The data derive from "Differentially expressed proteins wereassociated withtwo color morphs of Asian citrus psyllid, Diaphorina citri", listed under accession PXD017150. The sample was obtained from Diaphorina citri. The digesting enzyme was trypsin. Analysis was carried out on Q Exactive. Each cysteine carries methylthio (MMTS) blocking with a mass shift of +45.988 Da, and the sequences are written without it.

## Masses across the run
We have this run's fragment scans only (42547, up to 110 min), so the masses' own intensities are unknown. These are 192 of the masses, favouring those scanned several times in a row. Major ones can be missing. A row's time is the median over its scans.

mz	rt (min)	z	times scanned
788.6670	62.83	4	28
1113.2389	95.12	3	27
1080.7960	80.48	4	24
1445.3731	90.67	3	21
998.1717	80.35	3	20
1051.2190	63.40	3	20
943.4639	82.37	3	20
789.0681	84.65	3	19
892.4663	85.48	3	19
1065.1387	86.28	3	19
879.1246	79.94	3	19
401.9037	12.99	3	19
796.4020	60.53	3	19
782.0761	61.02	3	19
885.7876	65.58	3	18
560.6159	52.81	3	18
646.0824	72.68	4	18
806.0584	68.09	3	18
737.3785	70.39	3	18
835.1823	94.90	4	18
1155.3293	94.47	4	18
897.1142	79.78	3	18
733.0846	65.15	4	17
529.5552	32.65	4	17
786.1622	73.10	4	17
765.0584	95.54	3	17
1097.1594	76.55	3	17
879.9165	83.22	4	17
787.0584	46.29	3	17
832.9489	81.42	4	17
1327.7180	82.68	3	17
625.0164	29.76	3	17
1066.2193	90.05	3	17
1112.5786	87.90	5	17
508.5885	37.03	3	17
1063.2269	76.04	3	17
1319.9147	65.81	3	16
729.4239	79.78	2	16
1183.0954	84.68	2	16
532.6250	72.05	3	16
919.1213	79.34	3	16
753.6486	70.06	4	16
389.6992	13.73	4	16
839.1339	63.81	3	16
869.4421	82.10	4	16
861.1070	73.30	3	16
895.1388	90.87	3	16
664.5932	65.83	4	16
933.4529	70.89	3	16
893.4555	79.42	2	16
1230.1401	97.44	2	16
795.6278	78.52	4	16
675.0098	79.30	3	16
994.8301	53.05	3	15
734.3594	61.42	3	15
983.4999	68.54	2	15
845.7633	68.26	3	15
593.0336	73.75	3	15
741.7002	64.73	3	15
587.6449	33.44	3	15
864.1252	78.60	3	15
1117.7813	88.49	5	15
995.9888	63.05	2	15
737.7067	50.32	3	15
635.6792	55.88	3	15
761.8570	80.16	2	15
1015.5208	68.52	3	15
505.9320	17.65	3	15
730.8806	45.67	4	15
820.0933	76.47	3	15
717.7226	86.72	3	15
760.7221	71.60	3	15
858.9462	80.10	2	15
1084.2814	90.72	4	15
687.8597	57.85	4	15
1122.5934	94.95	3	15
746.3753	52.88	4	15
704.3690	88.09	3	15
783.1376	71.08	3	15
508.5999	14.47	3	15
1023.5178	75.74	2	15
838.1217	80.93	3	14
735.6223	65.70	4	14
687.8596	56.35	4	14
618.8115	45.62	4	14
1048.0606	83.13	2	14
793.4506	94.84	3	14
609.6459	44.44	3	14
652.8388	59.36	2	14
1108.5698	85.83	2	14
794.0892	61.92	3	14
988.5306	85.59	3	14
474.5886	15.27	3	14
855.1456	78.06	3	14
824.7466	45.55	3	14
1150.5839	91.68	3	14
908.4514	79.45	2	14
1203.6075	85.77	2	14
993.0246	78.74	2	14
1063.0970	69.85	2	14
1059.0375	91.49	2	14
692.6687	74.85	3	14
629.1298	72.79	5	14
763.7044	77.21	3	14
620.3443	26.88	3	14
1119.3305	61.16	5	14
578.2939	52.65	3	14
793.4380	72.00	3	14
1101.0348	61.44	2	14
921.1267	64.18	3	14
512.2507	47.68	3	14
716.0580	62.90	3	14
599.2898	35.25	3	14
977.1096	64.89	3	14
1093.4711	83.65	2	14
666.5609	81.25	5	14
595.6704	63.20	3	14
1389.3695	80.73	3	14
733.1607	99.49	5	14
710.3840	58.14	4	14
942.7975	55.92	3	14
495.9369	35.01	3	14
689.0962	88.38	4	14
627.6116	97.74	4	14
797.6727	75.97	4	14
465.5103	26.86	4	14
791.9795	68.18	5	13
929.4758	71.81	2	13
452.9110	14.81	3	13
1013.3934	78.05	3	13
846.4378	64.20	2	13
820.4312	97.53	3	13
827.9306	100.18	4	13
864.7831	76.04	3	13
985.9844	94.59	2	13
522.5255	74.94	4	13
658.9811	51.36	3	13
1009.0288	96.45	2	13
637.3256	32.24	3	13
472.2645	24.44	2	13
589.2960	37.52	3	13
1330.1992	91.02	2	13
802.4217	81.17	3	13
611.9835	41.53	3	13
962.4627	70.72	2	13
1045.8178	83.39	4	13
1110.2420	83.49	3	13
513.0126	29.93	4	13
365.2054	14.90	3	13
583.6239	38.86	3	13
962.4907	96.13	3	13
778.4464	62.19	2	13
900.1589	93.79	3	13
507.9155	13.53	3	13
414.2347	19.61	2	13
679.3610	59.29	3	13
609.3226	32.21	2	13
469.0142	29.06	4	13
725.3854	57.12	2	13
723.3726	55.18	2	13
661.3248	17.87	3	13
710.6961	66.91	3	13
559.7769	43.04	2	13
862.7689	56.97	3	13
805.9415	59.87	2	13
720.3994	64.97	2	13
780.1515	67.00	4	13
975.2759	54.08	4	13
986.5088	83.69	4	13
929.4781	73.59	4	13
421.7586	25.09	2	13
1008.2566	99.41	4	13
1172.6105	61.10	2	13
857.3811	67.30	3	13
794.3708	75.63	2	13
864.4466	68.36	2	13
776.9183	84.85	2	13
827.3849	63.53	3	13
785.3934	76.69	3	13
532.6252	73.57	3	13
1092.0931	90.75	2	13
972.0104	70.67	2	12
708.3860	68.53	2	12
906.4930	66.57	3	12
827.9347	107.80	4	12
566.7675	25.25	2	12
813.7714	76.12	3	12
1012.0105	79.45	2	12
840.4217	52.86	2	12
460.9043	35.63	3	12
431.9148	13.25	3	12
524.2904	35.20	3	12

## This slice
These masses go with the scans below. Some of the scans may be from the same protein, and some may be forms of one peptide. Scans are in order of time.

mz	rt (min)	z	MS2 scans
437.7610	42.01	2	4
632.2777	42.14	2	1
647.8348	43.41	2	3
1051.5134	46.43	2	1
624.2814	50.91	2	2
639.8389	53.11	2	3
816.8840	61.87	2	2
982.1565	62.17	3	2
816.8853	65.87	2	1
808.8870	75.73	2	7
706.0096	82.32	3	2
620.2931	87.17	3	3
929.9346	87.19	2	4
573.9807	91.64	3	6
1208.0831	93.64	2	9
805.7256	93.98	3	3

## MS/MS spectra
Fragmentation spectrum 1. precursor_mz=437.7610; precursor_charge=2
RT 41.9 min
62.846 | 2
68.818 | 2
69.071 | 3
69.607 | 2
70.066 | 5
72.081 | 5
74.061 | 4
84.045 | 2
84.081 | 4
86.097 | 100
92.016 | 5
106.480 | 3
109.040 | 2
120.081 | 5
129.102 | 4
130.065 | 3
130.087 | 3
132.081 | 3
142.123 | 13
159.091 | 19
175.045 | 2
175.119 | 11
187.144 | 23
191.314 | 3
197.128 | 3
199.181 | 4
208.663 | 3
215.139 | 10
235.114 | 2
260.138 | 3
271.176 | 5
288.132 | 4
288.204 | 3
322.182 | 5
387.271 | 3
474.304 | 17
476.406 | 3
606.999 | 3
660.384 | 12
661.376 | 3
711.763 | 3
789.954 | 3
Fragment assignments: y1 +R at 175.119, y2 +I at 288.204, y3 +V at 387.271, y4 +S at 474.304, y5 +W at 660.384, b2 +IT at 215.139, y2-17 at 271.176, y5-17^2 at 322.182, b2-18 at 197.128, a2 at 187.144, internal-TW-28 at 260.138, internal-TW at 288.132, Imm-V at 72.081, Imm-T at 74.061, Imm-L/I at 86.097, Imm-W at 159.091
Leading candidate: ITWSVIR
Conf.: 99%
Competing matches: nothing close
Protein: H(+)-transporting two-sector ATPase (LOC103507511, A0A1S3CY29)

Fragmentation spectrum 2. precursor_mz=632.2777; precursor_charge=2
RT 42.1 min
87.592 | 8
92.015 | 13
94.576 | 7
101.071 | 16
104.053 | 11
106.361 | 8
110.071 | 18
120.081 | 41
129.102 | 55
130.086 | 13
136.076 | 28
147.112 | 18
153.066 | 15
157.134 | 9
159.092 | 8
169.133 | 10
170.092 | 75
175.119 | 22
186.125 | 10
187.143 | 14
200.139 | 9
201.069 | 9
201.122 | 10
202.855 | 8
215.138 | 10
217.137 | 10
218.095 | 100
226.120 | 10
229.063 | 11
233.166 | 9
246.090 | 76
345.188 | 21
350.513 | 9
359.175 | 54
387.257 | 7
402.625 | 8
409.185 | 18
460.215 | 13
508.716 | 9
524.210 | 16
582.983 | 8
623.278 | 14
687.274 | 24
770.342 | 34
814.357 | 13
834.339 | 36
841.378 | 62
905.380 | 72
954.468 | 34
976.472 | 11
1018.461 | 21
Fragment assignments: y1 +R at 175.119, y3 +M[+15.9949]S at 409.185, y4 +D at 524.210, y5 +Y at 687.274, y6 +F at 834.339, y7 +A at 905.380, y8 +I at 1018.461, b2 +NM at 246.090, b3 +I at 359.175, y3-64 at 345.188, y4-64 at 460.215, y6-64 at 770.342, y7-64 at 841.378, y8-64 at 954.468, b2-17 at 229.063, a2 at 218.095, p-18^2 at 623.278, Imm-M at 104.053, Imm-F at 120.081, Imm-Y at 136.076
Leading candidate: NMIAFYDM[+15.9949]SR
Conf.: 99%
Competing matches: nothing close
Protein: H(+)-transporting two-sector ATPase (LOC103507511, A0A1S3CY29)

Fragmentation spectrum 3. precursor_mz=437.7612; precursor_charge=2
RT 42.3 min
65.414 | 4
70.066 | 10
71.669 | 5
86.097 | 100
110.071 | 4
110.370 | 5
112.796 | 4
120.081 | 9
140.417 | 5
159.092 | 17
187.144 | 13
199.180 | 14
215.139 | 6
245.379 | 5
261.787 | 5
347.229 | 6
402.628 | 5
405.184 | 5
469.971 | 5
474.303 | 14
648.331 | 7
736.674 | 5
Fragment assignments: y4 at 474.303, b2 +IT at 215.139, a2 at 187.144, Imm-L/I at 86.097, Imm-W at 159.092
Leading candidate: ITWSVIR
Conf.: 85%
Competing matches: none of these, 15%
Protein: H(+)-transporting two-sector ATPase (LOC103507511, A0A1S3CY29)

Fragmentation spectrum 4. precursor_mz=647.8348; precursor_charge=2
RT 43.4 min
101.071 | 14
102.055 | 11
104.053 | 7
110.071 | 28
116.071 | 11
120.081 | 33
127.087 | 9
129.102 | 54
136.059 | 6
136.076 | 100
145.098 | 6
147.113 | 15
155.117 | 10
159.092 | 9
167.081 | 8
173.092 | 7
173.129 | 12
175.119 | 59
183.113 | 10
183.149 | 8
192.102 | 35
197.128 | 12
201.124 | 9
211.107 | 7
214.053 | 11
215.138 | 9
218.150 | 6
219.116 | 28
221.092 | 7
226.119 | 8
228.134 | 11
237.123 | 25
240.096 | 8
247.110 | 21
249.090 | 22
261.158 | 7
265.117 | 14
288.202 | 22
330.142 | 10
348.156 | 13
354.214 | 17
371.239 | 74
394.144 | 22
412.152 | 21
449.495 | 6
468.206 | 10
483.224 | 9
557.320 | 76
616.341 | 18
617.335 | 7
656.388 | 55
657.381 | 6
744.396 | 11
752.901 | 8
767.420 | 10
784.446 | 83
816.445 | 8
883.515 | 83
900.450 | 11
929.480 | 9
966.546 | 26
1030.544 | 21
Fragment assignments: y1 +R at 175.119, y3 +PV at 371.239, y4 +W at 557.320, y5 +V at 656.388, y6 +Q at 784.446, y7 +V at 883.515, y8 +M[+15.9949] at 1030.544, b2 +YT at 265.117, b3 +M[+15.9949] at 412.152, y3-17 at 354.214, y6-17 at 767.420, y8-64 at 966.546, b2-18 at 247.110, b3-64 at 348.156, b3-18 at 394.144, a2 at 237.123, internal-PV at 197.128, internal-VQ at 228.134, internal-TM[+15.9949] at 249.090, Imm-Q at 101.071, Imm-M at 104.053, Imm-Y at 136.076, Imm-W at 159.092
Leading candidate: YTM[+15.9949]VQVWPVR
Conf.: 99%
Competing matches: nothing close
Protein: H(+)-transporting two-sector ATPase (LOC103507511, A0A1S3CY29)

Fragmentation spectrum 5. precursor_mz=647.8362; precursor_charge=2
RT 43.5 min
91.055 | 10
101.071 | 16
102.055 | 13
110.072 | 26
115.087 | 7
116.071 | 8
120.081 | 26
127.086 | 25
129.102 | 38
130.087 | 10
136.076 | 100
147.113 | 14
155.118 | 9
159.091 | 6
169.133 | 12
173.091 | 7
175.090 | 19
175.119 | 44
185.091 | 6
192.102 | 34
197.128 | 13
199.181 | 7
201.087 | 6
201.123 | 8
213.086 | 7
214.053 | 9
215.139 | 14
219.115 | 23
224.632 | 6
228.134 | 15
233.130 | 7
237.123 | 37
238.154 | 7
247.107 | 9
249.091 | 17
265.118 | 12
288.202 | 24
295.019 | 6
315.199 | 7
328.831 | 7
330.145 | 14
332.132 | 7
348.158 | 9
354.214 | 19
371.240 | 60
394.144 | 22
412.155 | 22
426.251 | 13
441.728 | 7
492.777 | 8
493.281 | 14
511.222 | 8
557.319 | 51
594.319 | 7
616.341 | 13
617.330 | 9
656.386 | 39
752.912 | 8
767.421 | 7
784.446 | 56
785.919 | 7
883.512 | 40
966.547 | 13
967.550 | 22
Same precursor as scan 4 and at about the same time. Shared peaks include that scan's b2, b3, y1, y3, y4, y5, y6 and y7.
Fragment assignments: y1 +R at 175.119, y3 +PV at 371.240, y4 +W at 557.319, y5 +V at 656.386, y6 +Q at 784.446, y7 +V at 883.512, b2 +YT at 265.118, b3 +M[+15.9949] at 412.155, b4 +V at 511.222, y3-17 at 354.214, y6-17 at 767.421, y8-64 at 966.547, b2-18 at 247.107, b3-64 at 348.158, b3-18 at 394.144, a2 at 237.123, internal-PV-28 at 169.133, internal-PV at 197.128, internal-VQ at 228.134, internal-TM[+15.9949] at 249.091, Imm-Q at 101.071, Imm-Y at 136.076, Imm-W at 159.091
Leading candidate: YTM[+15.9949]VQVWPVR
Conf.: 99%
Competing matches: nothing close
Protein: H(+)-transporting two-sector ATPase (LOC103507511, A0A1S3CY29)

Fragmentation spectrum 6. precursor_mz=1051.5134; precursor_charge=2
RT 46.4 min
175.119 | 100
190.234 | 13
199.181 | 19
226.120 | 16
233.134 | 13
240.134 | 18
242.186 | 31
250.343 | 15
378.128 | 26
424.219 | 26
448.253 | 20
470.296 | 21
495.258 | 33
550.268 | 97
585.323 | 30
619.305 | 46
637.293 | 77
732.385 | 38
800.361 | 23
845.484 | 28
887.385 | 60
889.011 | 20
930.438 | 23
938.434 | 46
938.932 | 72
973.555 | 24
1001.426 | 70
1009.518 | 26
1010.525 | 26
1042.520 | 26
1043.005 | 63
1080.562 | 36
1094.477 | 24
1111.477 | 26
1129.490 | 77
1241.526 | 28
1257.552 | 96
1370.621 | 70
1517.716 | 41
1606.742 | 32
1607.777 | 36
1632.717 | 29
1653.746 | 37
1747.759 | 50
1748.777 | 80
Fragment assignments: y1 +R at 175.119, y4 +PYD at 550.268, y5 +S at 637.293, y6 +Y at 800.361, y7 +S at 887.385, y8 +N at 1001.426, y9 +Q at 1129.490, y10 +Q at 1257.552, y11 +L at 1370.621, y12 +F at 1517.716, y13 +D at 1632.717, y14 +D at 1747.759, y15^2 +K at 938.434, b4 at 470.296, b5 +D at 585.323, b6 +F at 732.385, b7 +L at 845.484, b8 +Q at 973.555, y9-18 at 1111.477, a2 at 199.181, p-18^2 at 1042.520, p-17^2 at 1043.005, internal-LK at 242.186, internal-DDF at 378.128, y15^2 iso1 at 938.932, y14 iso1 at 1748.777
Leading candidate: LLKDDFLQQNSYSPYDR
Conf.: 99%
Competing matches: nothing close
Protein: H(+)-transporting two-sector ATPase (LOC103507511, A0A1S3CY29)

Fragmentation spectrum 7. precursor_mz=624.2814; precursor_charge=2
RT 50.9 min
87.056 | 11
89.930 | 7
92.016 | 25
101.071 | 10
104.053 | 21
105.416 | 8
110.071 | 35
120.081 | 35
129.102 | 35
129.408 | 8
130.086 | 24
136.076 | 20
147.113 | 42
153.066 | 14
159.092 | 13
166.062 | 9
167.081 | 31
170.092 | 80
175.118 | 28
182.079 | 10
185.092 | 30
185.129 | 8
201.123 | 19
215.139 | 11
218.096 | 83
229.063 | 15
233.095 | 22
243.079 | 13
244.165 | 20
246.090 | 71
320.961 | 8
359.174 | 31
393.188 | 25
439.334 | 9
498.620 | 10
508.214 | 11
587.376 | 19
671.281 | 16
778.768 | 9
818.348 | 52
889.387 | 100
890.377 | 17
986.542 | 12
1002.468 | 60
Against scan 2, the neutral mass is about 15.99 Da lighter. Shared peaks include that scan's b2, b3 and y1. Moved by the same mass: that scan's y3 to 393.188, y4 to 508.214, y5 to 671.281, y6 to 818.348, y7 to 889.387.
Fragment assignments: y1 +R at 175.118, y3 +MS at 393.188, y4 +D at 508.214, y5 +Y at 671.281, y6 +F at 818.348, y7 +A at 889.387, y8 +I at 1002.468, b2 +NM at 246.090, b3 +I at 359.174, b2-17 at 229.063, a1 at 87.056, a2 at 218.096, internal-IA at 185.129, Imm-M at 104.053, Imm-F at 120.081, Imm-Y at 136.076
Leading candidate: NMIAFYDMSR
Conf.: 99%
Competing matches: nothing close
Protein: H(+)-transporting two-sector ATPase (LOC103507511, A0A1S3CY29)

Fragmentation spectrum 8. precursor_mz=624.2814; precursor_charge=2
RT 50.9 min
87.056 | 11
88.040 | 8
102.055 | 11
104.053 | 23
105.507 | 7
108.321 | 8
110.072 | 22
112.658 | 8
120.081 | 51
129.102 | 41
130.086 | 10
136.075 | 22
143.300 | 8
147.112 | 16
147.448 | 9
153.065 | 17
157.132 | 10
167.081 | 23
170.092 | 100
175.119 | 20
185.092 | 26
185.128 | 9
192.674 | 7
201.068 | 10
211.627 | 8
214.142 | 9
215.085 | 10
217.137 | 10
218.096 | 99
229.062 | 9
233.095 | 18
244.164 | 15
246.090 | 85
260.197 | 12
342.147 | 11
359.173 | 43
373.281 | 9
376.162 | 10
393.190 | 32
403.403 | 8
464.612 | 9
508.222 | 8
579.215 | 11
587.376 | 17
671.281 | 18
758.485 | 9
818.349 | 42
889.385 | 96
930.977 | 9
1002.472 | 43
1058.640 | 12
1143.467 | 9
The same precursor as scan 7 and at about the same time. Shared peaks include scan 7's b3, y1, y3, y4, y5, y6, y7 and y8.
Fragment assignments: y1 +R at 175.119, y3 +MS at 393.190, y4 +D at 508.222, y5 +Y at 671.281, y6 +F at 818.349, y7 +A at 889.385, y8 +I at 1002.472, b2 +NM at 246.090, b3 +I at 359.173, y3-17 at 376.162, b2-17 at 229.062, b3-17 at 342.147, a1 at 87.056, a2 at 218.096, internal-IA-28 at 157.132, internal-IA at 185.128, Imm-D at 88.040, Imm-M at 104.053, Imm-F at 120.081, Imm-Y at 136.075
Leading candidate: NMIAFYDMSR
Conf.: 99%
Competing matches: nothing close
Protein: H(+)-transporting two-sector ATPase (LOC103507511, A0A1S3CY29)

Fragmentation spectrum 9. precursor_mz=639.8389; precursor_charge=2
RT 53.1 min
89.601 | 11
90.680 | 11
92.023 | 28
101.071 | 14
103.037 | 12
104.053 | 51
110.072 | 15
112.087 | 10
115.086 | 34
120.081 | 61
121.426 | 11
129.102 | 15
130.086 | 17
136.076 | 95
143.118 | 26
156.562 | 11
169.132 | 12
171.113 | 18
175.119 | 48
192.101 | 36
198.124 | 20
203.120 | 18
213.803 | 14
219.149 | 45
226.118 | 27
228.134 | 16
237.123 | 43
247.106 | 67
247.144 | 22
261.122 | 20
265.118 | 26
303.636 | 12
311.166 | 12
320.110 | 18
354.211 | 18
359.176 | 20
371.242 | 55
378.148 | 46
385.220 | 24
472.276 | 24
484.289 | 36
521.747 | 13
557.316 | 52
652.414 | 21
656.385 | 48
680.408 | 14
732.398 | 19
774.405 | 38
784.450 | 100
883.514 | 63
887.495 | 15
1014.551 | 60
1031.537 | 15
Against scan 4, this peptide measures about 15.99 Da lighter. The peaks in common include scan 4's b2, y1, y3, y4, y5, y6 and y7. Shifted by that mass: scan 4's y8 to 1014.551.
Fragment assignments: y1 +R at 175.119, y3 +PV at 371.242, y4 +W at 557.316, y5 +V at 656.385, y6 +Q at 784.450, y7 +V at 883.514, y8 +M at 1014.551, b2 +YT at 265.118, y3-17 at 354.211, b2-18 at 247.106, b3-18 at 378.148, a2 at 237.123, internal-VQ at 228.134, internal-MVQ at 359.176, Imm-Q at 101.071, Imm-M at 104.053, Imm-R-17 at 112.087, Imm-Y at 136.076
Leading candidate: YTMVQVWPVR
Conf.: 99%
Competing matches: nothing close
Protein: H(+)-transporting two-sector ATPase (LOC103507511, A0A1S3CY29)

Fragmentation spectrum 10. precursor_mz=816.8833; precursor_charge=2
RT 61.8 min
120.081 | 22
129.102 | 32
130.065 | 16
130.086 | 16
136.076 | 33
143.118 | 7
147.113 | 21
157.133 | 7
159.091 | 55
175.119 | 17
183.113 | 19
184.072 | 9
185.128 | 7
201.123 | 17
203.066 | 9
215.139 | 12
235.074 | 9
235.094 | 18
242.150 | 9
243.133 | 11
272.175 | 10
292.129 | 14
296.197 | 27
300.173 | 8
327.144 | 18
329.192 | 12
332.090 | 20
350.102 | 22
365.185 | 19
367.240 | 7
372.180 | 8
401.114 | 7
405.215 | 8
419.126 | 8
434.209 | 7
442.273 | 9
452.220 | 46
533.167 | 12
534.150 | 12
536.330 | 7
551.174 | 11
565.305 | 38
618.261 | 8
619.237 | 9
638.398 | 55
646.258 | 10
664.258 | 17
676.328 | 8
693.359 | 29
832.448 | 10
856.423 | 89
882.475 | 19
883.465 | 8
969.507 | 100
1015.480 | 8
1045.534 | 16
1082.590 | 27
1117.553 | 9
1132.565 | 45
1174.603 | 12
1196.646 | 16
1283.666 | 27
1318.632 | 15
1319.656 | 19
Fragment assignments: y1 +K at 147.113, y3 +SM at 365.185, y4 +S at 452.220, y5 +L at 565.305, y6 +Q at 693.359, y7 +Y at 856.423, y8 +L at 969.507, y9 +I at 1082.590, y11 +SN at 1283.666, b2 +DS at 203.066, b3 +M[+15.9949] at 350.102, b5 +SN at 551.174, b6 +I at 664.258, y1-18 at 129.102, y1-17 at 130.086, y4-18 at 434.209, y6-17 at 676.328, b3-18 at 332.090, b4-18 at 419.126, b5-18 at 533.167, b5-17 at 534.150, b10-64 at 1117.553, internal-LS-18 at 183.113, internal-LS at 201.123, internal-SM[+15.9949] at 235.074, internal-QL at 242.150, internal-YQ at 292.129, internal-LYQ at 405.215, Imm-Y at 136.076
Leading candidate: DSM[+15.9949]SNILYQLSSMK
Conf.: 99%
Competing matches: nothing close
Protein: H(+)-transporting two-sector ATPase (LOC103507511, A0A1S3CY29)

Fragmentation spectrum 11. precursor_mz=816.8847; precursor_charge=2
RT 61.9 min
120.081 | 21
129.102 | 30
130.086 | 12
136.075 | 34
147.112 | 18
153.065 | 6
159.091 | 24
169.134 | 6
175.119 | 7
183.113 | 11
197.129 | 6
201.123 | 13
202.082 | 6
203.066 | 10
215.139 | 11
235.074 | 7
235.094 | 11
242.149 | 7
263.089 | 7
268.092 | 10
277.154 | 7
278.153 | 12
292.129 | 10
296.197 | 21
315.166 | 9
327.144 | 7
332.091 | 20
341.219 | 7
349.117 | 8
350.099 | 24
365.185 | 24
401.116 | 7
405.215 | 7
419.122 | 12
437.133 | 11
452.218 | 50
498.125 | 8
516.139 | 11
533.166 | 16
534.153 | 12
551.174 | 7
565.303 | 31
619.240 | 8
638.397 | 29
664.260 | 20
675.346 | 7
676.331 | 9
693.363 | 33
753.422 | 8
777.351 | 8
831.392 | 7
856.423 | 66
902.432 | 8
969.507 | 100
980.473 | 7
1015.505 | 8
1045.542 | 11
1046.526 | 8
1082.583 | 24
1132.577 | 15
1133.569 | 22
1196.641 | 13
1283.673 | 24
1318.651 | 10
Same precursor as scan 10 and at about the same time. Recurring here: that scan's y3, y4, y5, y6, y7, y8, y9 and y11.
Fragment assignments: y1 +K at 147.112, y2 +M at 278.153, y3 +S at 365.185, y4 +S at 452.218, y5 +L at 565.303, y6 +Q at 693.363, y7 +Y at 856.423, y8 +L at 969.507, y9 +I at 1082.583, y10 +N at 1196.641, y11 +S at 1283.673, b2 +DS at 203.066, b3 +M[+15.9949] at 350.099, b4 +S at 437.133, b5 +N at 551.174, b6 +I at 664.260, b7 +L at 777.351, y1-18 at 129.102, y1-17 at 130.086, y6-18 at 675.346, y6-17 at 676.331, b3-18 at 332.091, b4-18 at 419.122, b5-18 at 533.166, b5-17 at 534.153, internal-LS-18 at 183.113, internal-LS at 201.123, internal-SN at 202.082, internal-SM[+15.9949] at 235.074, internal-QL at 242.149, internal-LY at 277.154, internal-YQ at 292.129, internal-SNI at 315.166, internal-NIL at 341.219, internal-M[+15.9949]SN at 349.117, internal-LYQ at 405.215, Imm-Y at 136.075
Leading candidate: DSM[+15.9949]SNILYQLSSMK
Conf.: 99%
Competing matches: nothing close
Protein: H(+)-transporting two-sector ATPase (LOC103507511, A0A1S3CY29)

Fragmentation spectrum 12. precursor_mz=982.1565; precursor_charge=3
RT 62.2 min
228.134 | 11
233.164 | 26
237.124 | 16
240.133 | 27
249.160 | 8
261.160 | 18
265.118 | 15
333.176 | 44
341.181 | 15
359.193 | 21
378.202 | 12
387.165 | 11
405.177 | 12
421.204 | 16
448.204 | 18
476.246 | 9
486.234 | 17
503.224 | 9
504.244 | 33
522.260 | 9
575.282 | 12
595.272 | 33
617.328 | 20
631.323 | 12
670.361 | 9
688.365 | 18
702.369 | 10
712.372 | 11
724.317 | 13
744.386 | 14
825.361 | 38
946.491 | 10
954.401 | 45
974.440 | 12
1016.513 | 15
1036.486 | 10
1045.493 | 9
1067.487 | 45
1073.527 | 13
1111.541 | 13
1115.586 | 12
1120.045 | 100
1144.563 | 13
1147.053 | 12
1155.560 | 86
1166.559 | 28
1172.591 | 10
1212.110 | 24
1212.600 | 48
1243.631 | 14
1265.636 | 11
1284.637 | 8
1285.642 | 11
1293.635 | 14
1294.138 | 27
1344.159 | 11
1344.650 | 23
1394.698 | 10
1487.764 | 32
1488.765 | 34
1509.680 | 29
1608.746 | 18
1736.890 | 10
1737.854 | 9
Fragment assignments: y3 +GEK at 333.176, y4 +D at 448.204, y5 +F at 595.272, y6 +E at 724.317, y7 +T at 825.361, y8 +E at 954.401, y9 +L at 1067.487, y10 +V at 1166.559, y11 +V at 1265.636, y13 +DE at 1509.680, y14 +V at 1608.746, y20^2 at 1120.045, y21^2 +A at 1155.560, y22^2 +I at 1212.110, y23^2 +Y at 1293.635, y24^2 +T at 1344.159, b4 at 359.193, b5 +Y at 522.260, y20-17^2 at 1111.541, y21-17^2 at 1147.053, y23-18^2 at 1284.637, b3-18 at 240.133, b4-18 at 341.181, b5-18 at 504.244, b6-18 at 617.328, b7-18 at 688.365, internal-TY-28 at 237.124, internal-TY at 265.118, internal-TYI at 378.202, internal-PAGNY at 503.224, internal-PAGNYK at 631.323, y23^2 iso1 at 1294.138, y24^2 iso1 at 1344.650
Leading candidate: GTVTYIAPAGNYKVDEVVLETEFDGEK
Conf.: 99%
Competing matches: nothing close
Protein: H(+)-transporting two-sector ATPase (LOC103507511, A0A1S3CY29)

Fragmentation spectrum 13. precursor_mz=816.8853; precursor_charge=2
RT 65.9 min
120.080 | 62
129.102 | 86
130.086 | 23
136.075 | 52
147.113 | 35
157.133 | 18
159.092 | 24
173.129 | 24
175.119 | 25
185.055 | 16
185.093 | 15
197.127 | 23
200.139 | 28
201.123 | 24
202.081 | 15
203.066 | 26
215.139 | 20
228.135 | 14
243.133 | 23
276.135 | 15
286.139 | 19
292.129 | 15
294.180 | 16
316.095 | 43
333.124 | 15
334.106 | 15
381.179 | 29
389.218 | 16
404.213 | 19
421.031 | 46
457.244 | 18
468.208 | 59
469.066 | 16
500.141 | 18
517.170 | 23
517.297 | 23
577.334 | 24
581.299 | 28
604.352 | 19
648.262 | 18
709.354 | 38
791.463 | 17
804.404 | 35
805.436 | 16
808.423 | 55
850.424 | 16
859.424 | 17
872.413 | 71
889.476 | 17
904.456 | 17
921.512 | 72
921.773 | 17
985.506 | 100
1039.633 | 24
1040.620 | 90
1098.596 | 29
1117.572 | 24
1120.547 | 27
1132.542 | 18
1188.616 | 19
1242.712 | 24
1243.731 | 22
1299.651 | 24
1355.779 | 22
Fragment assignments: y1 +K at 147.113, y3 +SM[+15.9949] at 381.179, y4 +S at 468.208, y5 +L at 581.299, y6 +Q at 709.354, y7 +Y at 872.413, y8 +L at 985.506, y9 +I at 1098.596, y11 +SN at 1299.651, b2 +DS at 203.066, b3 +M at 334.106, b6 +SNI at 648.262, y1-18 at 129.102, y1-17 at 130.086, y2-18 at 276.135, y4-64 at 404.213, y5-64 at 517.297, y7-64 at 808.423, b2-18 at 185.055, b3-18 at 316.095, b5-18 at 517.170, internal-MSN at 333.124, Imm-Y at 136.075
Leading candidate: DSMSNILYQLSSM[+15.9949]K
Conf.: 99%
Competing matches: nothing close
Protein: H(+)-transporting two-sector ATPase (LOC103507511, A0A1S3CY29)

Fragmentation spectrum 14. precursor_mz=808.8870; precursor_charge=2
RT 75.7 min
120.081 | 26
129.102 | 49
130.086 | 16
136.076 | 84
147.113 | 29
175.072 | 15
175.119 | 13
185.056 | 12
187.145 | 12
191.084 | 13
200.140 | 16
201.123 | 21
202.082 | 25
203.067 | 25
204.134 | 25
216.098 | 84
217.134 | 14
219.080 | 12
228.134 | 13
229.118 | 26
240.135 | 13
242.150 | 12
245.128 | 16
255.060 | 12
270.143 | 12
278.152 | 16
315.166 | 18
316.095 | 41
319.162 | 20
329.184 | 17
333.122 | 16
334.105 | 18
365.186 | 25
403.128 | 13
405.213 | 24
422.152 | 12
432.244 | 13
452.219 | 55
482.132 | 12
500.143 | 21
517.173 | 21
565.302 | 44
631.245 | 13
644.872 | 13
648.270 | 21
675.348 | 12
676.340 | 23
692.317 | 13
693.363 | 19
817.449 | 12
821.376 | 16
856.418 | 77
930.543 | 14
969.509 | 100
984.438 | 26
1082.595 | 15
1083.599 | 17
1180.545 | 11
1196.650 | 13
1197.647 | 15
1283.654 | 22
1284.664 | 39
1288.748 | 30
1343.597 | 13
Relative to scan 10, the neutral mass is about 15.99 Da lighter. The peaks in common include scan 10's y3, y4, y5, y6, y7, y8, y9 and y11. Moved by the same mass: that scan's b3 to 334.105, b6 to 648.270.
Fragment assignments: y1 +K at 147.113, y2 +M at 278.152, y3 +S at 365.186, y4 +S at 452.219, y5 +L at 565.302, y6 +Q at 693.363, y7 +Y at 856.418, y8 +L at 969.509, y9 +I at 1082.595, y10 +N at 1196.650, y11 +S at 1283.654, b2 +DS at 203.067, b3 +M at 334.105, b6 +SNI at 648.270, y1-18 at 129.102, y1-17 at 130.086, y6-18 at 675.348, y6-17 at 676.340, b2-18 at 185.056, b3-18 at 316.095, b4-18 at 403.128, b5-18 at 517.173, b6-17 at 631.245, a2 at 175.072, internal-SM-28 at 191.084, internal-NI-28 at 200.140, internal-LS at 201.123, internal-SN at 202.082, internal-SM at 219.080, internal-NI at 228.134, internal-QL at 242.150, internal-SNI at 315.166, internal-QLS at 329.184, internal-MSN at 333.122, internal-LYQ at 405.213, Imm-Y at 136.076, y9 iso1 at 1083.599, y10 iso1 at 1197.647
Leading candidate: DSMSNILYQLSSMK
Conf.: 99%
Competing matches: nothing close
Protein: H(+)-transporting two-sector ATPase (LOC103507511, A0A1S3CY29)

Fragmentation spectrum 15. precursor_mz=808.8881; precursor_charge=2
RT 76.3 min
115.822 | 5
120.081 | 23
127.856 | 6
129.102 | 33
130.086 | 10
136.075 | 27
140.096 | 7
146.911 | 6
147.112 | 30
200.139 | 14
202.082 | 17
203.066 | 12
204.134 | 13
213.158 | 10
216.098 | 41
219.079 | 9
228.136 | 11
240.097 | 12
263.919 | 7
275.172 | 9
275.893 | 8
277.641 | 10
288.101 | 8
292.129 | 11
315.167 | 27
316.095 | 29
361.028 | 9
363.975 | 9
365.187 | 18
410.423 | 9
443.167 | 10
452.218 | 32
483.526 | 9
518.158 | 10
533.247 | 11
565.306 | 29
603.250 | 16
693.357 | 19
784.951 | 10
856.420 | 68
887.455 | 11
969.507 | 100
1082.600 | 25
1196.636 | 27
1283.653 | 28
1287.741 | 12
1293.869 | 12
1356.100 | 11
The same precursor as scan 14. Recurring here: scan 14's y4, y5, y6, y7, y8, y9, y10 and y11.
Fragment assignments: y1 +K at 147.112, y3 +SM at 365.187, y4 +S at 452.218, y5 +L at 565.306, y6 +Q at 693.357, y7 +Y at 856.420, y8 +L at 969.507, y9 +I at 1082.600, y10 +N at 1196.636, y11 +S at 1283.653, b2 +DS at 203.066, y1-18 at 129.102, y1-17 at 130.086, b3-18 at 316.095, b5-17 at 518.158, internal-NI-28 at 200.139, internal-SN at 202.082, internal-SM at 219.079, internal-NI at 228.136, internal-YQ at 292.129, internal-SNI at 315.167, Imm-Y at 136.075
Leading candidate: DSMSNILYQLSSMK
Conf.: 99%
Competing matches: nothing close
Protein: H(+)-transporting two-sector ATPase (LOC103507511, A0A1S3CY29)

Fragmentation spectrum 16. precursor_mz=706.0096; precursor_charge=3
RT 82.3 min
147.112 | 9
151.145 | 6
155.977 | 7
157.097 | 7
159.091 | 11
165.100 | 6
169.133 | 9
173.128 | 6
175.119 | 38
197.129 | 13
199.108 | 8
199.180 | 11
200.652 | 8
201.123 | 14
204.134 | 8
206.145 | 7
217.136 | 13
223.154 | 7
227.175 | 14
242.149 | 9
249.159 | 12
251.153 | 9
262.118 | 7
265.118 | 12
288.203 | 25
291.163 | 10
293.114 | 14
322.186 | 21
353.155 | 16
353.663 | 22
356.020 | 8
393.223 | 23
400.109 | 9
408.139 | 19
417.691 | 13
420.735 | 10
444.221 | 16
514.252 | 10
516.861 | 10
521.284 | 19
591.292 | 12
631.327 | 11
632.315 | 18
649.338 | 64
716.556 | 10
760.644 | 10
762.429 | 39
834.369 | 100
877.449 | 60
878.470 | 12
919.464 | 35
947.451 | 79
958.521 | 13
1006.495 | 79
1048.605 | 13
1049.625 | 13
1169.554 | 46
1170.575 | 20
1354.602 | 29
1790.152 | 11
Fragment assignments: y1 +R at 175.119, y2 +F at 322.186, y3 +A at 393.223, y4 +Q at 521.284, y5 +Q at 649.338, y6 +I at 762.429, y7 +D at 877.449, y8 +E at 1006.495, y9 +Y at 1169.554, b3^2 +TRA at 165.100, b4 +D at 444.221, b5 +F at 591.292, b6^2 +D at 353.663, b7 +Q at 834.369, b7^2 at 417.691, b8 +L at 947.451, b11 +YED at 1354.602, y5-17 at 632.315, a8 at 919.464, internal-QL at 242.149, internal-YE-28 at 265.118, internal-YE at 293.114, internal-YED at 408.139
Leading candidate: TRADFDQLYEDIQQAFR
Conf.: 99%
Competing matches: nothing close
Protein: H(+)-transporting two-sector ATPase (LOC103507511, A0A1S3CY29)

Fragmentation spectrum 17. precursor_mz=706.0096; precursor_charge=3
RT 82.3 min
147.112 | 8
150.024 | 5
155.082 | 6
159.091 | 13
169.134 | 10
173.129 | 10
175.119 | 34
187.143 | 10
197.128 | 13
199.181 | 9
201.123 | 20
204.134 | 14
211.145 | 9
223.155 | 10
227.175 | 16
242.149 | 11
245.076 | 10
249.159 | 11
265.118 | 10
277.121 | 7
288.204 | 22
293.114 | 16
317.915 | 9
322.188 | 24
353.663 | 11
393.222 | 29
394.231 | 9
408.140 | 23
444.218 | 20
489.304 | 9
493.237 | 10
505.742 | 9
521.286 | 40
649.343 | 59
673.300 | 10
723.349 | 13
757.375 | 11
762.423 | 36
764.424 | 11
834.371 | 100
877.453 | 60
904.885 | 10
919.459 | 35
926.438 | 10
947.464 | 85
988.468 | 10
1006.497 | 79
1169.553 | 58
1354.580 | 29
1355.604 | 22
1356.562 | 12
The same precursor as scan 16 and at about the same time. The peaks in common include that scan's y2, y3, y4, y5, y6, y7, y8 and y9.
Fragment assignments: y1 +R at 175.119, y2 +F at 322.188, y3 +A at 393.222, y4 +Q at 521.286, y5 +Q at 649.343, y6 +I at 762.423, y7 +D at 877.453, y8 +E at 1006.497, y9 +Y at 1169.553, b4 at 444.218, b6^2 +FD at 353.663, b7 +Q at 834.371, b8 +L at 947.464, b11 +YED at 1354.580, y8-18 at 988.468, a8 at 919.459, internal-QL at 242.149, internal-ED at 245.076, internal-YE-28 at 265.118, internal-YE at 293.114, internal-YED at 408.140
Leading candidate: TRADFDQLYEDIQQAFR
Conf.: 99%
Competing matches: nothing close
Protein: H(+)-transporting two-sector ATPase (LOC103507511, A0A1S3CY29)

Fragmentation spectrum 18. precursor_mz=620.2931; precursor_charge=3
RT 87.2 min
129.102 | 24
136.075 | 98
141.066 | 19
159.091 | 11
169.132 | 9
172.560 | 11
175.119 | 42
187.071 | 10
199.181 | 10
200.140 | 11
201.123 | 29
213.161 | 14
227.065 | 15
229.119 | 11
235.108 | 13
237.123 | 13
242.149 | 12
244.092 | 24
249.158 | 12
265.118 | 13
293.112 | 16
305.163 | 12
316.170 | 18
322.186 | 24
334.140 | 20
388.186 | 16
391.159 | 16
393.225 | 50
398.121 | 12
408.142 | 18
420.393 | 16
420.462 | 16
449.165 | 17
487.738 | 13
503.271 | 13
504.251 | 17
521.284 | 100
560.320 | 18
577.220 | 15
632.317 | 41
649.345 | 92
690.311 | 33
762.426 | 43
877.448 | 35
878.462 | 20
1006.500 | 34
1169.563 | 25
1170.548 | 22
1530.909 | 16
Relative to scan 16, this peptide measures about 257.15 Da lighter. The peaks in common include that scan's y2, y3, y4, y5, y6, y7, y8 and y9. Moved by the same mass: scan 16's b4 to 187.071 (b2 here), b5 to 334.140 (b3 here), b7 to 577.220 (b5 here), b8 to 690.311 (b6 here).
Fragment assignments: y1 +R at 175.119, y2 +F at 322.186, y3 +A at 393.225, y4 +Q at 521.284, y5 +Q at 649.345, y6 +I at 762.426, y7 +D at 877.448, y8 +E at 1006.500, y9 +Y at 1169.563, b2 +AD at 187.071, b3 +F at 334.140, b4 +D at 449.165, b5 +Q at 577.220, b6 +L at 690.311, y2-17 at 305.163, y4-18 at 503.271, y4-17 at 504.251, y5-17 at 632.317, internal-DI-28 at 201.123, internal-DI at 229.119, internal-QL at 242.149, internal-DQ at 244.092, internal-YE-28 at 265.118, internal-YE at 293.112, internal-FDQ at 391.159, internal-YED at 408.142, Imm-Y at 136.075
Leading candidate: ADFDQLYEDIQQAFR
Conf.: 99%
Competing matches: nothing close
Protein: H(+)-transporting two-sector ATPase (LOC103507511, A0A1S3CY29)

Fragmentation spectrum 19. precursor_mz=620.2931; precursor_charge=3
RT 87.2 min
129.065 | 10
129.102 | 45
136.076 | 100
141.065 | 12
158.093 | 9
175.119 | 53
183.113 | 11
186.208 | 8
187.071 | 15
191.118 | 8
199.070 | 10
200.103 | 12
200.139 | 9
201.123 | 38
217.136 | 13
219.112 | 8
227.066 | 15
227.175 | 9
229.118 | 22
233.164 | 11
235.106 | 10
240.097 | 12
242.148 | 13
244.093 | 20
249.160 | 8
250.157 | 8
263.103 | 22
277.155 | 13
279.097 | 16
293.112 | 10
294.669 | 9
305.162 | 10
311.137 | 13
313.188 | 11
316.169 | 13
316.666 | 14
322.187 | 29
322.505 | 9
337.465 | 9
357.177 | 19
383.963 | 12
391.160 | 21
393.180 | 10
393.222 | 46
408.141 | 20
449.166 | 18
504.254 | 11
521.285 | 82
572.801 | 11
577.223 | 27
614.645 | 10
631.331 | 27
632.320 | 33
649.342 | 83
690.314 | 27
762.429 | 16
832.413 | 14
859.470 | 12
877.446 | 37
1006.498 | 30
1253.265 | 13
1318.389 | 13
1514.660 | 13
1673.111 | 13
Same precursor as scan 18 and at about the same time. The peaks in common include that scan's y1, y2, y3, y4, y5, y6, y7 and y8.
Fragment assignments: y1 +R at 175.119, y2 +F at 322.187, y3 +A at 393.222, y4 +Q at 521.285, y5 +Q at 649.342, y6 +I at 762.429, y7 +D at 877.446, y8 +E at 1006.498, b2 +AD at 187.071, b4 +FD at 449.166, b5 +Q at 577.223, b6 +L at 690.314, y1-17 at 158.093, y2-17 at 305.162, y4-17 at 504.254, y5-17 at 632.320, y5-17^2 at 316.666, internal-AF-28 at 191.118, internal-QA at 200.103, internal-DI-28 at 201.123, internal-AF at 219.112, internal-DI at 229.118, internal-DF-28 at 235.106, internal-QL at 242.148, internal-DQ at 244.093, internal-LY-28 at 249.160, internal-DF at 263.103, internal-LY at 277.155, internal-YE at 293.112, internal-DQL at 357.177, internal-FDQ at 391.160, internal-YED at 408.141, Imm-Y at 136.076
Leading candidate: ADFDQLYEDIQQAFR
Conf.: 99%
Competing matches: nothing close
Protein: H(+)-transporting two-sector ATPase (LOC103507511, A0A1S3CY29)

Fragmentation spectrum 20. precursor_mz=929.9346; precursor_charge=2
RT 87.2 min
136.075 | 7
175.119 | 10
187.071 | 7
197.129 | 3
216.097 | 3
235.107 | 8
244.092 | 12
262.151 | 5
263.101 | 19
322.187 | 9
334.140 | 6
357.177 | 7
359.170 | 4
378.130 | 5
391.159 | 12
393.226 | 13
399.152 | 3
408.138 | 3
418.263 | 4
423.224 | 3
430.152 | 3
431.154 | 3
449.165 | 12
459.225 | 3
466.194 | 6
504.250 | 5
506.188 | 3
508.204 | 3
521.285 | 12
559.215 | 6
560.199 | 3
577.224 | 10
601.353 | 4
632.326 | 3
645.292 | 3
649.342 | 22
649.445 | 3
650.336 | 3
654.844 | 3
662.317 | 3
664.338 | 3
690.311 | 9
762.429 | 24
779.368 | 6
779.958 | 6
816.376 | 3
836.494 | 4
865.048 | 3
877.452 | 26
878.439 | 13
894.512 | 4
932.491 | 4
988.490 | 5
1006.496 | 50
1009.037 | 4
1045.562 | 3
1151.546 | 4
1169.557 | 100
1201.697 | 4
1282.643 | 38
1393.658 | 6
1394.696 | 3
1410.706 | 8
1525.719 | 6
Same neutral mass as scan 18, in a different charge state and at about the same time. Shared peaks include that scan's y2, y3, y4, y5, y6, y7, y8 and y9.
Fragment assignments: y1 +R at 175.119, y2 +F at 322.187, y3 +A at 393.226, y4 +Q at 521.285, y5 +Q at 649.342, y6 +I at 762.429, y7 +D at 877.452, y8 +E at 1006.496, y9 +Y at 1169.557, y10 +L at 1282.643, y11 +Q at 1410.706, y12 +D at 1525.719, b2 +AD at 187.071, b3 +F at 334.140, b4 +D at 449.165, b5 +Q at 577.224, b6 +L at 690.311, y4-17 at 504.250, y8-18 at 988.490, y9-18 at 1151.546, b4-18 at 431.154, b5-18 at 559.215, b5-17 at 560.199, a6 at 662.317, internal-DQ-28 at 216.097, internal-DF-28 at 235.107, internal-DQ at 244.092, internal-DF at 263.101, internal-DQL at 357.177, internal-DFD at 378.130, internal-FDQ at 391.159, internal-YED at 408.138, internal-DFDQ at 506.188, Imm-Y at 136.075
Leading candidate: ADFDQLYEDIQQAFR
Conf.: 99%
Competing matches: nothing close
Protein: H(+)-transporting two-sector ATPase (LOC103507511, A0A1S3CY29)

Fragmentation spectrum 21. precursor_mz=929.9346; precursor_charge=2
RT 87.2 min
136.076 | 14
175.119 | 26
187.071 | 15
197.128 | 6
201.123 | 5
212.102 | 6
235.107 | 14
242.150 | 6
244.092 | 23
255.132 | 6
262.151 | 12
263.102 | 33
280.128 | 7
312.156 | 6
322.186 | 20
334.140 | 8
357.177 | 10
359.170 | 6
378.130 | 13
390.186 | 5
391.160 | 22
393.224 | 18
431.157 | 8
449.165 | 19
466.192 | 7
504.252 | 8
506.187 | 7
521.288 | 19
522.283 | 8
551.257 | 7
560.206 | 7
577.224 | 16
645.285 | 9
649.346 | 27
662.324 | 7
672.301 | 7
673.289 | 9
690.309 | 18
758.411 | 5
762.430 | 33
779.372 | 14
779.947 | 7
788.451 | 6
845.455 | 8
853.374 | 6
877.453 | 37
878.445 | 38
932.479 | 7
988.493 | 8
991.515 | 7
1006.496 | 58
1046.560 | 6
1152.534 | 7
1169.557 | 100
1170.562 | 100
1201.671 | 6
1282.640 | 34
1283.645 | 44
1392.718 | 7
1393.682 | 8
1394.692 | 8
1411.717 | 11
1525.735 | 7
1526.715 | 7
The same precursor as scan 20 and at about the same time. The peaks in common include scan 20's y4, y5, y6, y7, y8, y9, y10 and y12.
Fragment assignments: y1 +R at 175.119, y2 +F at 322.186, y3 +A at 393.224, y4 +Q at 521.288, y5 +Q at 649.346, y6 +I at 762.430, y7 +D at 877.453, y8 +E at 1006.496, y9 +Y at 1169.557, y10 +L at 1282.640, y12 +DQ at 1525.735, b2 +AD at 187.071, b3 +F at 334.140, b4 +D at 449.165, b5 +Q at 577.224, b6 +L at 690.309, b7 +Y at 853.374, y4-17 at 504.252, y8-18 at 988.493, y9-17 at 1152.534, y11-17 at 1393.682, b4-18 at 431.157, b6-18 at 672.301, b6-17 at 673.289, internal-DF-28 at 235.107, internal-QL at 242.150, internal-DQ at 244.092, internal-DF at 263.102, internal-DQL at 357.177, internal-DFD at 378.130, internal-FDQ at 391.160, internal-DFDQ at 506.187, Imm-Y at 136.076, y9 iso1 at 1170.562, y10 iso1 at 1283.645, y11-17 iso1 at 1394.692
Leading candidate: ADFDQLYEDIQQAFR
Conf.: 99%
Competing matches: nothing close
Protein: H(+)-transporting two-sector ATPase (LOC103507511, A0A1S3CY29)

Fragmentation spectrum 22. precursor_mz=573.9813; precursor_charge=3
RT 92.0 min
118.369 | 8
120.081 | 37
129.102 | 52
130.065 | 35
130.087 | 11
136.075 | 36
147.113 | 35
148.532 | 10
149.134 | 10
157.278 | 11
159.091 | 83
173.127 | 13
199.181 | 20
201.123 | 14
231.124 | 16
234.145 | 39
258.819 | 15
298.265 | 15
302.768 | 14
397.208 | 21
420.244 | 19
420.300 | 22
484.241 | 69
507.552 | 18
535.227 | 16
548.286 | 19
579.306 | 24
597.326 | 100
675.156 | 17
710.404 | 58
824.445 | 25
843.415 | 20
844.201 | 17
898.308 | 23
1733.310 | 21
Fragment assignments: y1 +K at 147.113, y2 +S at 234.145, y3 +Y at 397.208, y4 +S at 484.241, b5 at 597.326, b6 +I at 710.404, b7 +N at 824.445, y1-18 at 129.102, y1-17 at 130.087, b5-18 at 579.306, internal-SI-28 at 173.127, internal-SI at 201.123, Imm-F at 120.081, Imm-Y at 136.075, Imm-W at 159.091
Leading candidate: KHFPSINWLISYSK
Conf.: 99%
Competing matches: nothing close
Protein: H(+)-transporting two-sector ATPase (LOC103507511, A0A1S3CY29)

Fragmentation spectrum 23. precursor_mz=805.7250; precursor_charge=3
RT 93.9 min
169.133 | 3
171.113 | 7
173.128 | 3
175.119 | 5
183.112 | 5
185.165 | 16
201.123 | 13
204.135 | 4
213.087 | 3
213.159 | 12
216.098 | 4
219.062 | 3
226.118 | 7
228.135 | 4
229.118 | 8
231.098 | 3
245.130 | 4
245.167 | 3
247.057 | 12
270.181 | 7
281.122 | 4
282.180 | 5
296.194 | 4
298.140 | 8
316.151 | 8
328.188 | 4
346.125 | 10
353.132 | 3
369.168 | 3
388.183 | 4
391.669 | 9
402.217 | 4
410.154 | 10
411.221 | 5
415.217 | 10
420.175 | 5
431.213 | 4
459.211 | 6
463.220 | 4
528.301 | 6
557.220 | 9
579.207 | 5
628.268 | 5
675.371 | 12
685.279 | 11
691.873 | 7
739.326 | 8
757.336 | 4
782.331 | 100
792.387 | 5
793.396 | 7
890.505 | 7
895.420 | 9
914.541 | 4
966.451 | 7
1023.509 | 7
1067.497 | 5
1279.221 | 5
Fragment assignments: y2 +GK at 204.135, y3 +C at 353.132, y4 +G at 410.154, y5 +F at 557.220, y6 +A at 628.268, y7 +G at 685.279, y8 +P at 782.331, y8^2 at 391.669, y9 +I at 895.420, y10 +A at 966.451, y11 +T at 1067.497, b2 +VL at 213.159, b3 +D at 328.188, b4 +S at 415.217, b5 +L at 528.301, b6 +F at 675.371, a2 at 185.165, internal-LG at 171.113, internal-SL-28 at 173.128, internal-SL-18 at 183.112, internal-SL at 201.123, internal-GGT at 216.098, internal-PC-28 at 219.062, internal-PGA at 226.118, internal-LGG at 228.135, internal-LD at 229.118, internal-FP at 245.130, internal-PC at 247.057, internal-VLG at 270.181, internal-AIP at 282.180, internal-LDS-18 at 298.140, internal-LDS at 316.151, internal-PCV at 346.125, internal-PCVL at 459.211, internal-DSLF at 463.220, internal-PGAFGC at 579.207
Leading candidate: VLDSLFPCVLGGTTAIPGAFGCGK
Conf.: 99%
Competing matches: nothing close
Protein: H(+)-transporting two-sector ATPase (LOC103507511, A0A1S3CY29)

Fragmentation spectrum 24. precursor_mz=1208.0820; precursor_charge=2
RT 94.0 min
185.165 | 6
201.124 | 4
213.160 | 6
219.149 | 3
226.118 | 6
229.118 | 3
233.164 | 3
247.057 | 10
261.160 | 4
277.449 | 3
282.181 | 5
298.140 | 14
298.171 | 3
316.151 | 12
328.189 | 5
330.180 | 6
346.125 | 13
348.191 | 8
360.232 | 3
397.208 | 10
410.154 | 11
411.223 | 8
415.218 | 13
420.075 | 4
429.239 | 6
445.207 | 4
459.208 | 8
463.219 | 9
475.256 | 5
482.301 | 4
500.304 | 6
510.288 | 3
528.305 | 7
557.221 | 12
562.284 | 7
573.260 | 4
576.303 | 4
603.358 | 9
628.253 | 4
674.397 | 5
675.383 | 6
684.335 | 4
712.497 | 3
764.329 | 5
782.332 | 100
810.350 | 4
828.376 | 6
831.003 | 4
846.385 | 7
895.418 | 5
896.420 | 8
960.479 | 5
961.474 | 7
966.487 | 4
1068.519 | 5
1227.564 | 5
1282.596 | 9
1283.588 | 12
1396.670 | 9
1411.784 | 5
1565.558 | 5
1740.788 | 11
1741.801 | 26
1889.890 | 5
Same neutral mass as scan 23, in a different charge state and at about the same time. Recurring here: that scan's b4, b5, b6, y4, y5, y6, y8 and y9.
Fragment assignments: y4 at 410.154, y5 +F at 557.221, y6 +A at 628.253, y8 +PG at 782.332, y9 +I at 895.418, y14 at 1282.596, y18 at 1740.788, b2 +VL at 213.160, b3 +D at 328.189, b4 +S at 415.218, b5 +L at 528.305, b6 +F at 675.383, b4-18 at 397.208, b5-18 at 510.288, a2 at 185.165, internal-SL at 201.124, internal-PGA at 226.118, internal-LD at 229.118, internal-LF-28 at 233.164, internal-PC at 247.057, internal-LF at 261.160, internal-AIP at 282.181, internal-LDS-18 at 298.140, internal-LDS at 316.151, internal-SLF-18 at 330.180, internal-PCV at 346.125, internal-SLF at 348.191, internal-PCVL at 459.208, internal-DSLF at 463.219, y14 iso1 at 1283.588
Leading candidate: VLDSLFPCVLGGTTAIPGAFGCGK
Conf.: 90%
Competing matches: nothing close
Protein: H(+)-transporting two-sector ATPase (LOC103507511, A0A1S3CY29)

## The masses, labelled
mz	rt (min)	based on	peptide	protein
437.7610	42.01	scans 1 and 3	ITWSVIR	H(+)-transporting two-sector ATPase (A0A1S3CY29)
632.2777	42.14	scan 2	NMIAFYDM[+15.9949]SR	H(+)-transporting two-sector ATPase (A0A1S3CY29)
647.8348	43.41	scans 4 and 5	YTM[+15.9949]VQVWPVR	H(+)-transporting two-sector ATPase (A0A1S3CY29)
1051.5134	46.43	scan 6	LLKDDFLQQNSYSPYDR	H(+)-transporting two-sector ATPase (A0A1S3CY29)
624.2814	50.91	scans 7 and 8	NMIAFYDMSR	H(+)-transporting two-sector ATPase (A0A1S3CY29)
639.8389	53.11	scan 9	YTMVQVWPVR	H(+)-transporting two-sector ATPase (A0A1S3CY29)
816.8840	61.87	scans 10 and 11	DSM[+15.9949]SNILYQLSSMK	H(+)-transporting two-sector ATPase (A0A1S3CY29)
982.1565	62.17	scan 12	GTVTYIAPAGNYKVDEVVLETEFDGEK	H(+)-transporting two-sector ATPase (A0A1S3CY29)
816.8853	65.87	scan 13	DSMSNILYQLSSM[+15.9949]K	H(+)-transporting two-sector ATPase (A0A1S3CY29)
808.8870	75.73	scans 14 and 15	DSMSNILYQLSSMK	H(+)-transporting two-sector ATPase (A0A1S3CY29)
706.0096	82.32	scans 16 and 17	TRADFDQLYEDIQQAFR	H(+)-transporting two-sector ATPase (A0A1S3CY29)
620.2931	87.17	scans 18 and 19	ADFDQLYEDIQQAFR	H(+)-transporting two-sector ATPase (A0A1S3CY29)
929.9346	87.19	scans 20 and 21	ADFDQLYEDIQQAFR	H(+)-transporting two-sector ATPase (A0A1S3CY29)
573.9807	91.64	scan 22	KHFPSINWLISYSK	H(+)-transporting two-sector ATPase (A0A1S3CY29)
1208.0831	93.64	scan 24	VLDSLFPCVLGGTTAIPGAFGCGK	H(+)-transporting two-sector ATPase (A0A1S3CY29)
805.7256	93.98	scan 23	VLDSLFPCVLGGTTAIPGAFGCGK	H(+)-transporting two-sector ATPase (A0A1S3CY29)

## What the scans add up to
- Scans 1, 2, 3, 4, 5, 6, 7, 8, 9, 10, 11, 12, 13, 14, 15, 16, 17, 18, 19, 20, 21, 22, 23 and 24: 10 peptides of H(+)-transporting two-sector ATPase (LOC103507511, A0A1S3CY29). These scans cover residues 172-198, 201-210, 231-254, 441-454, 512-528, 541-550, 563-583 and 595-611 of its 615 residues.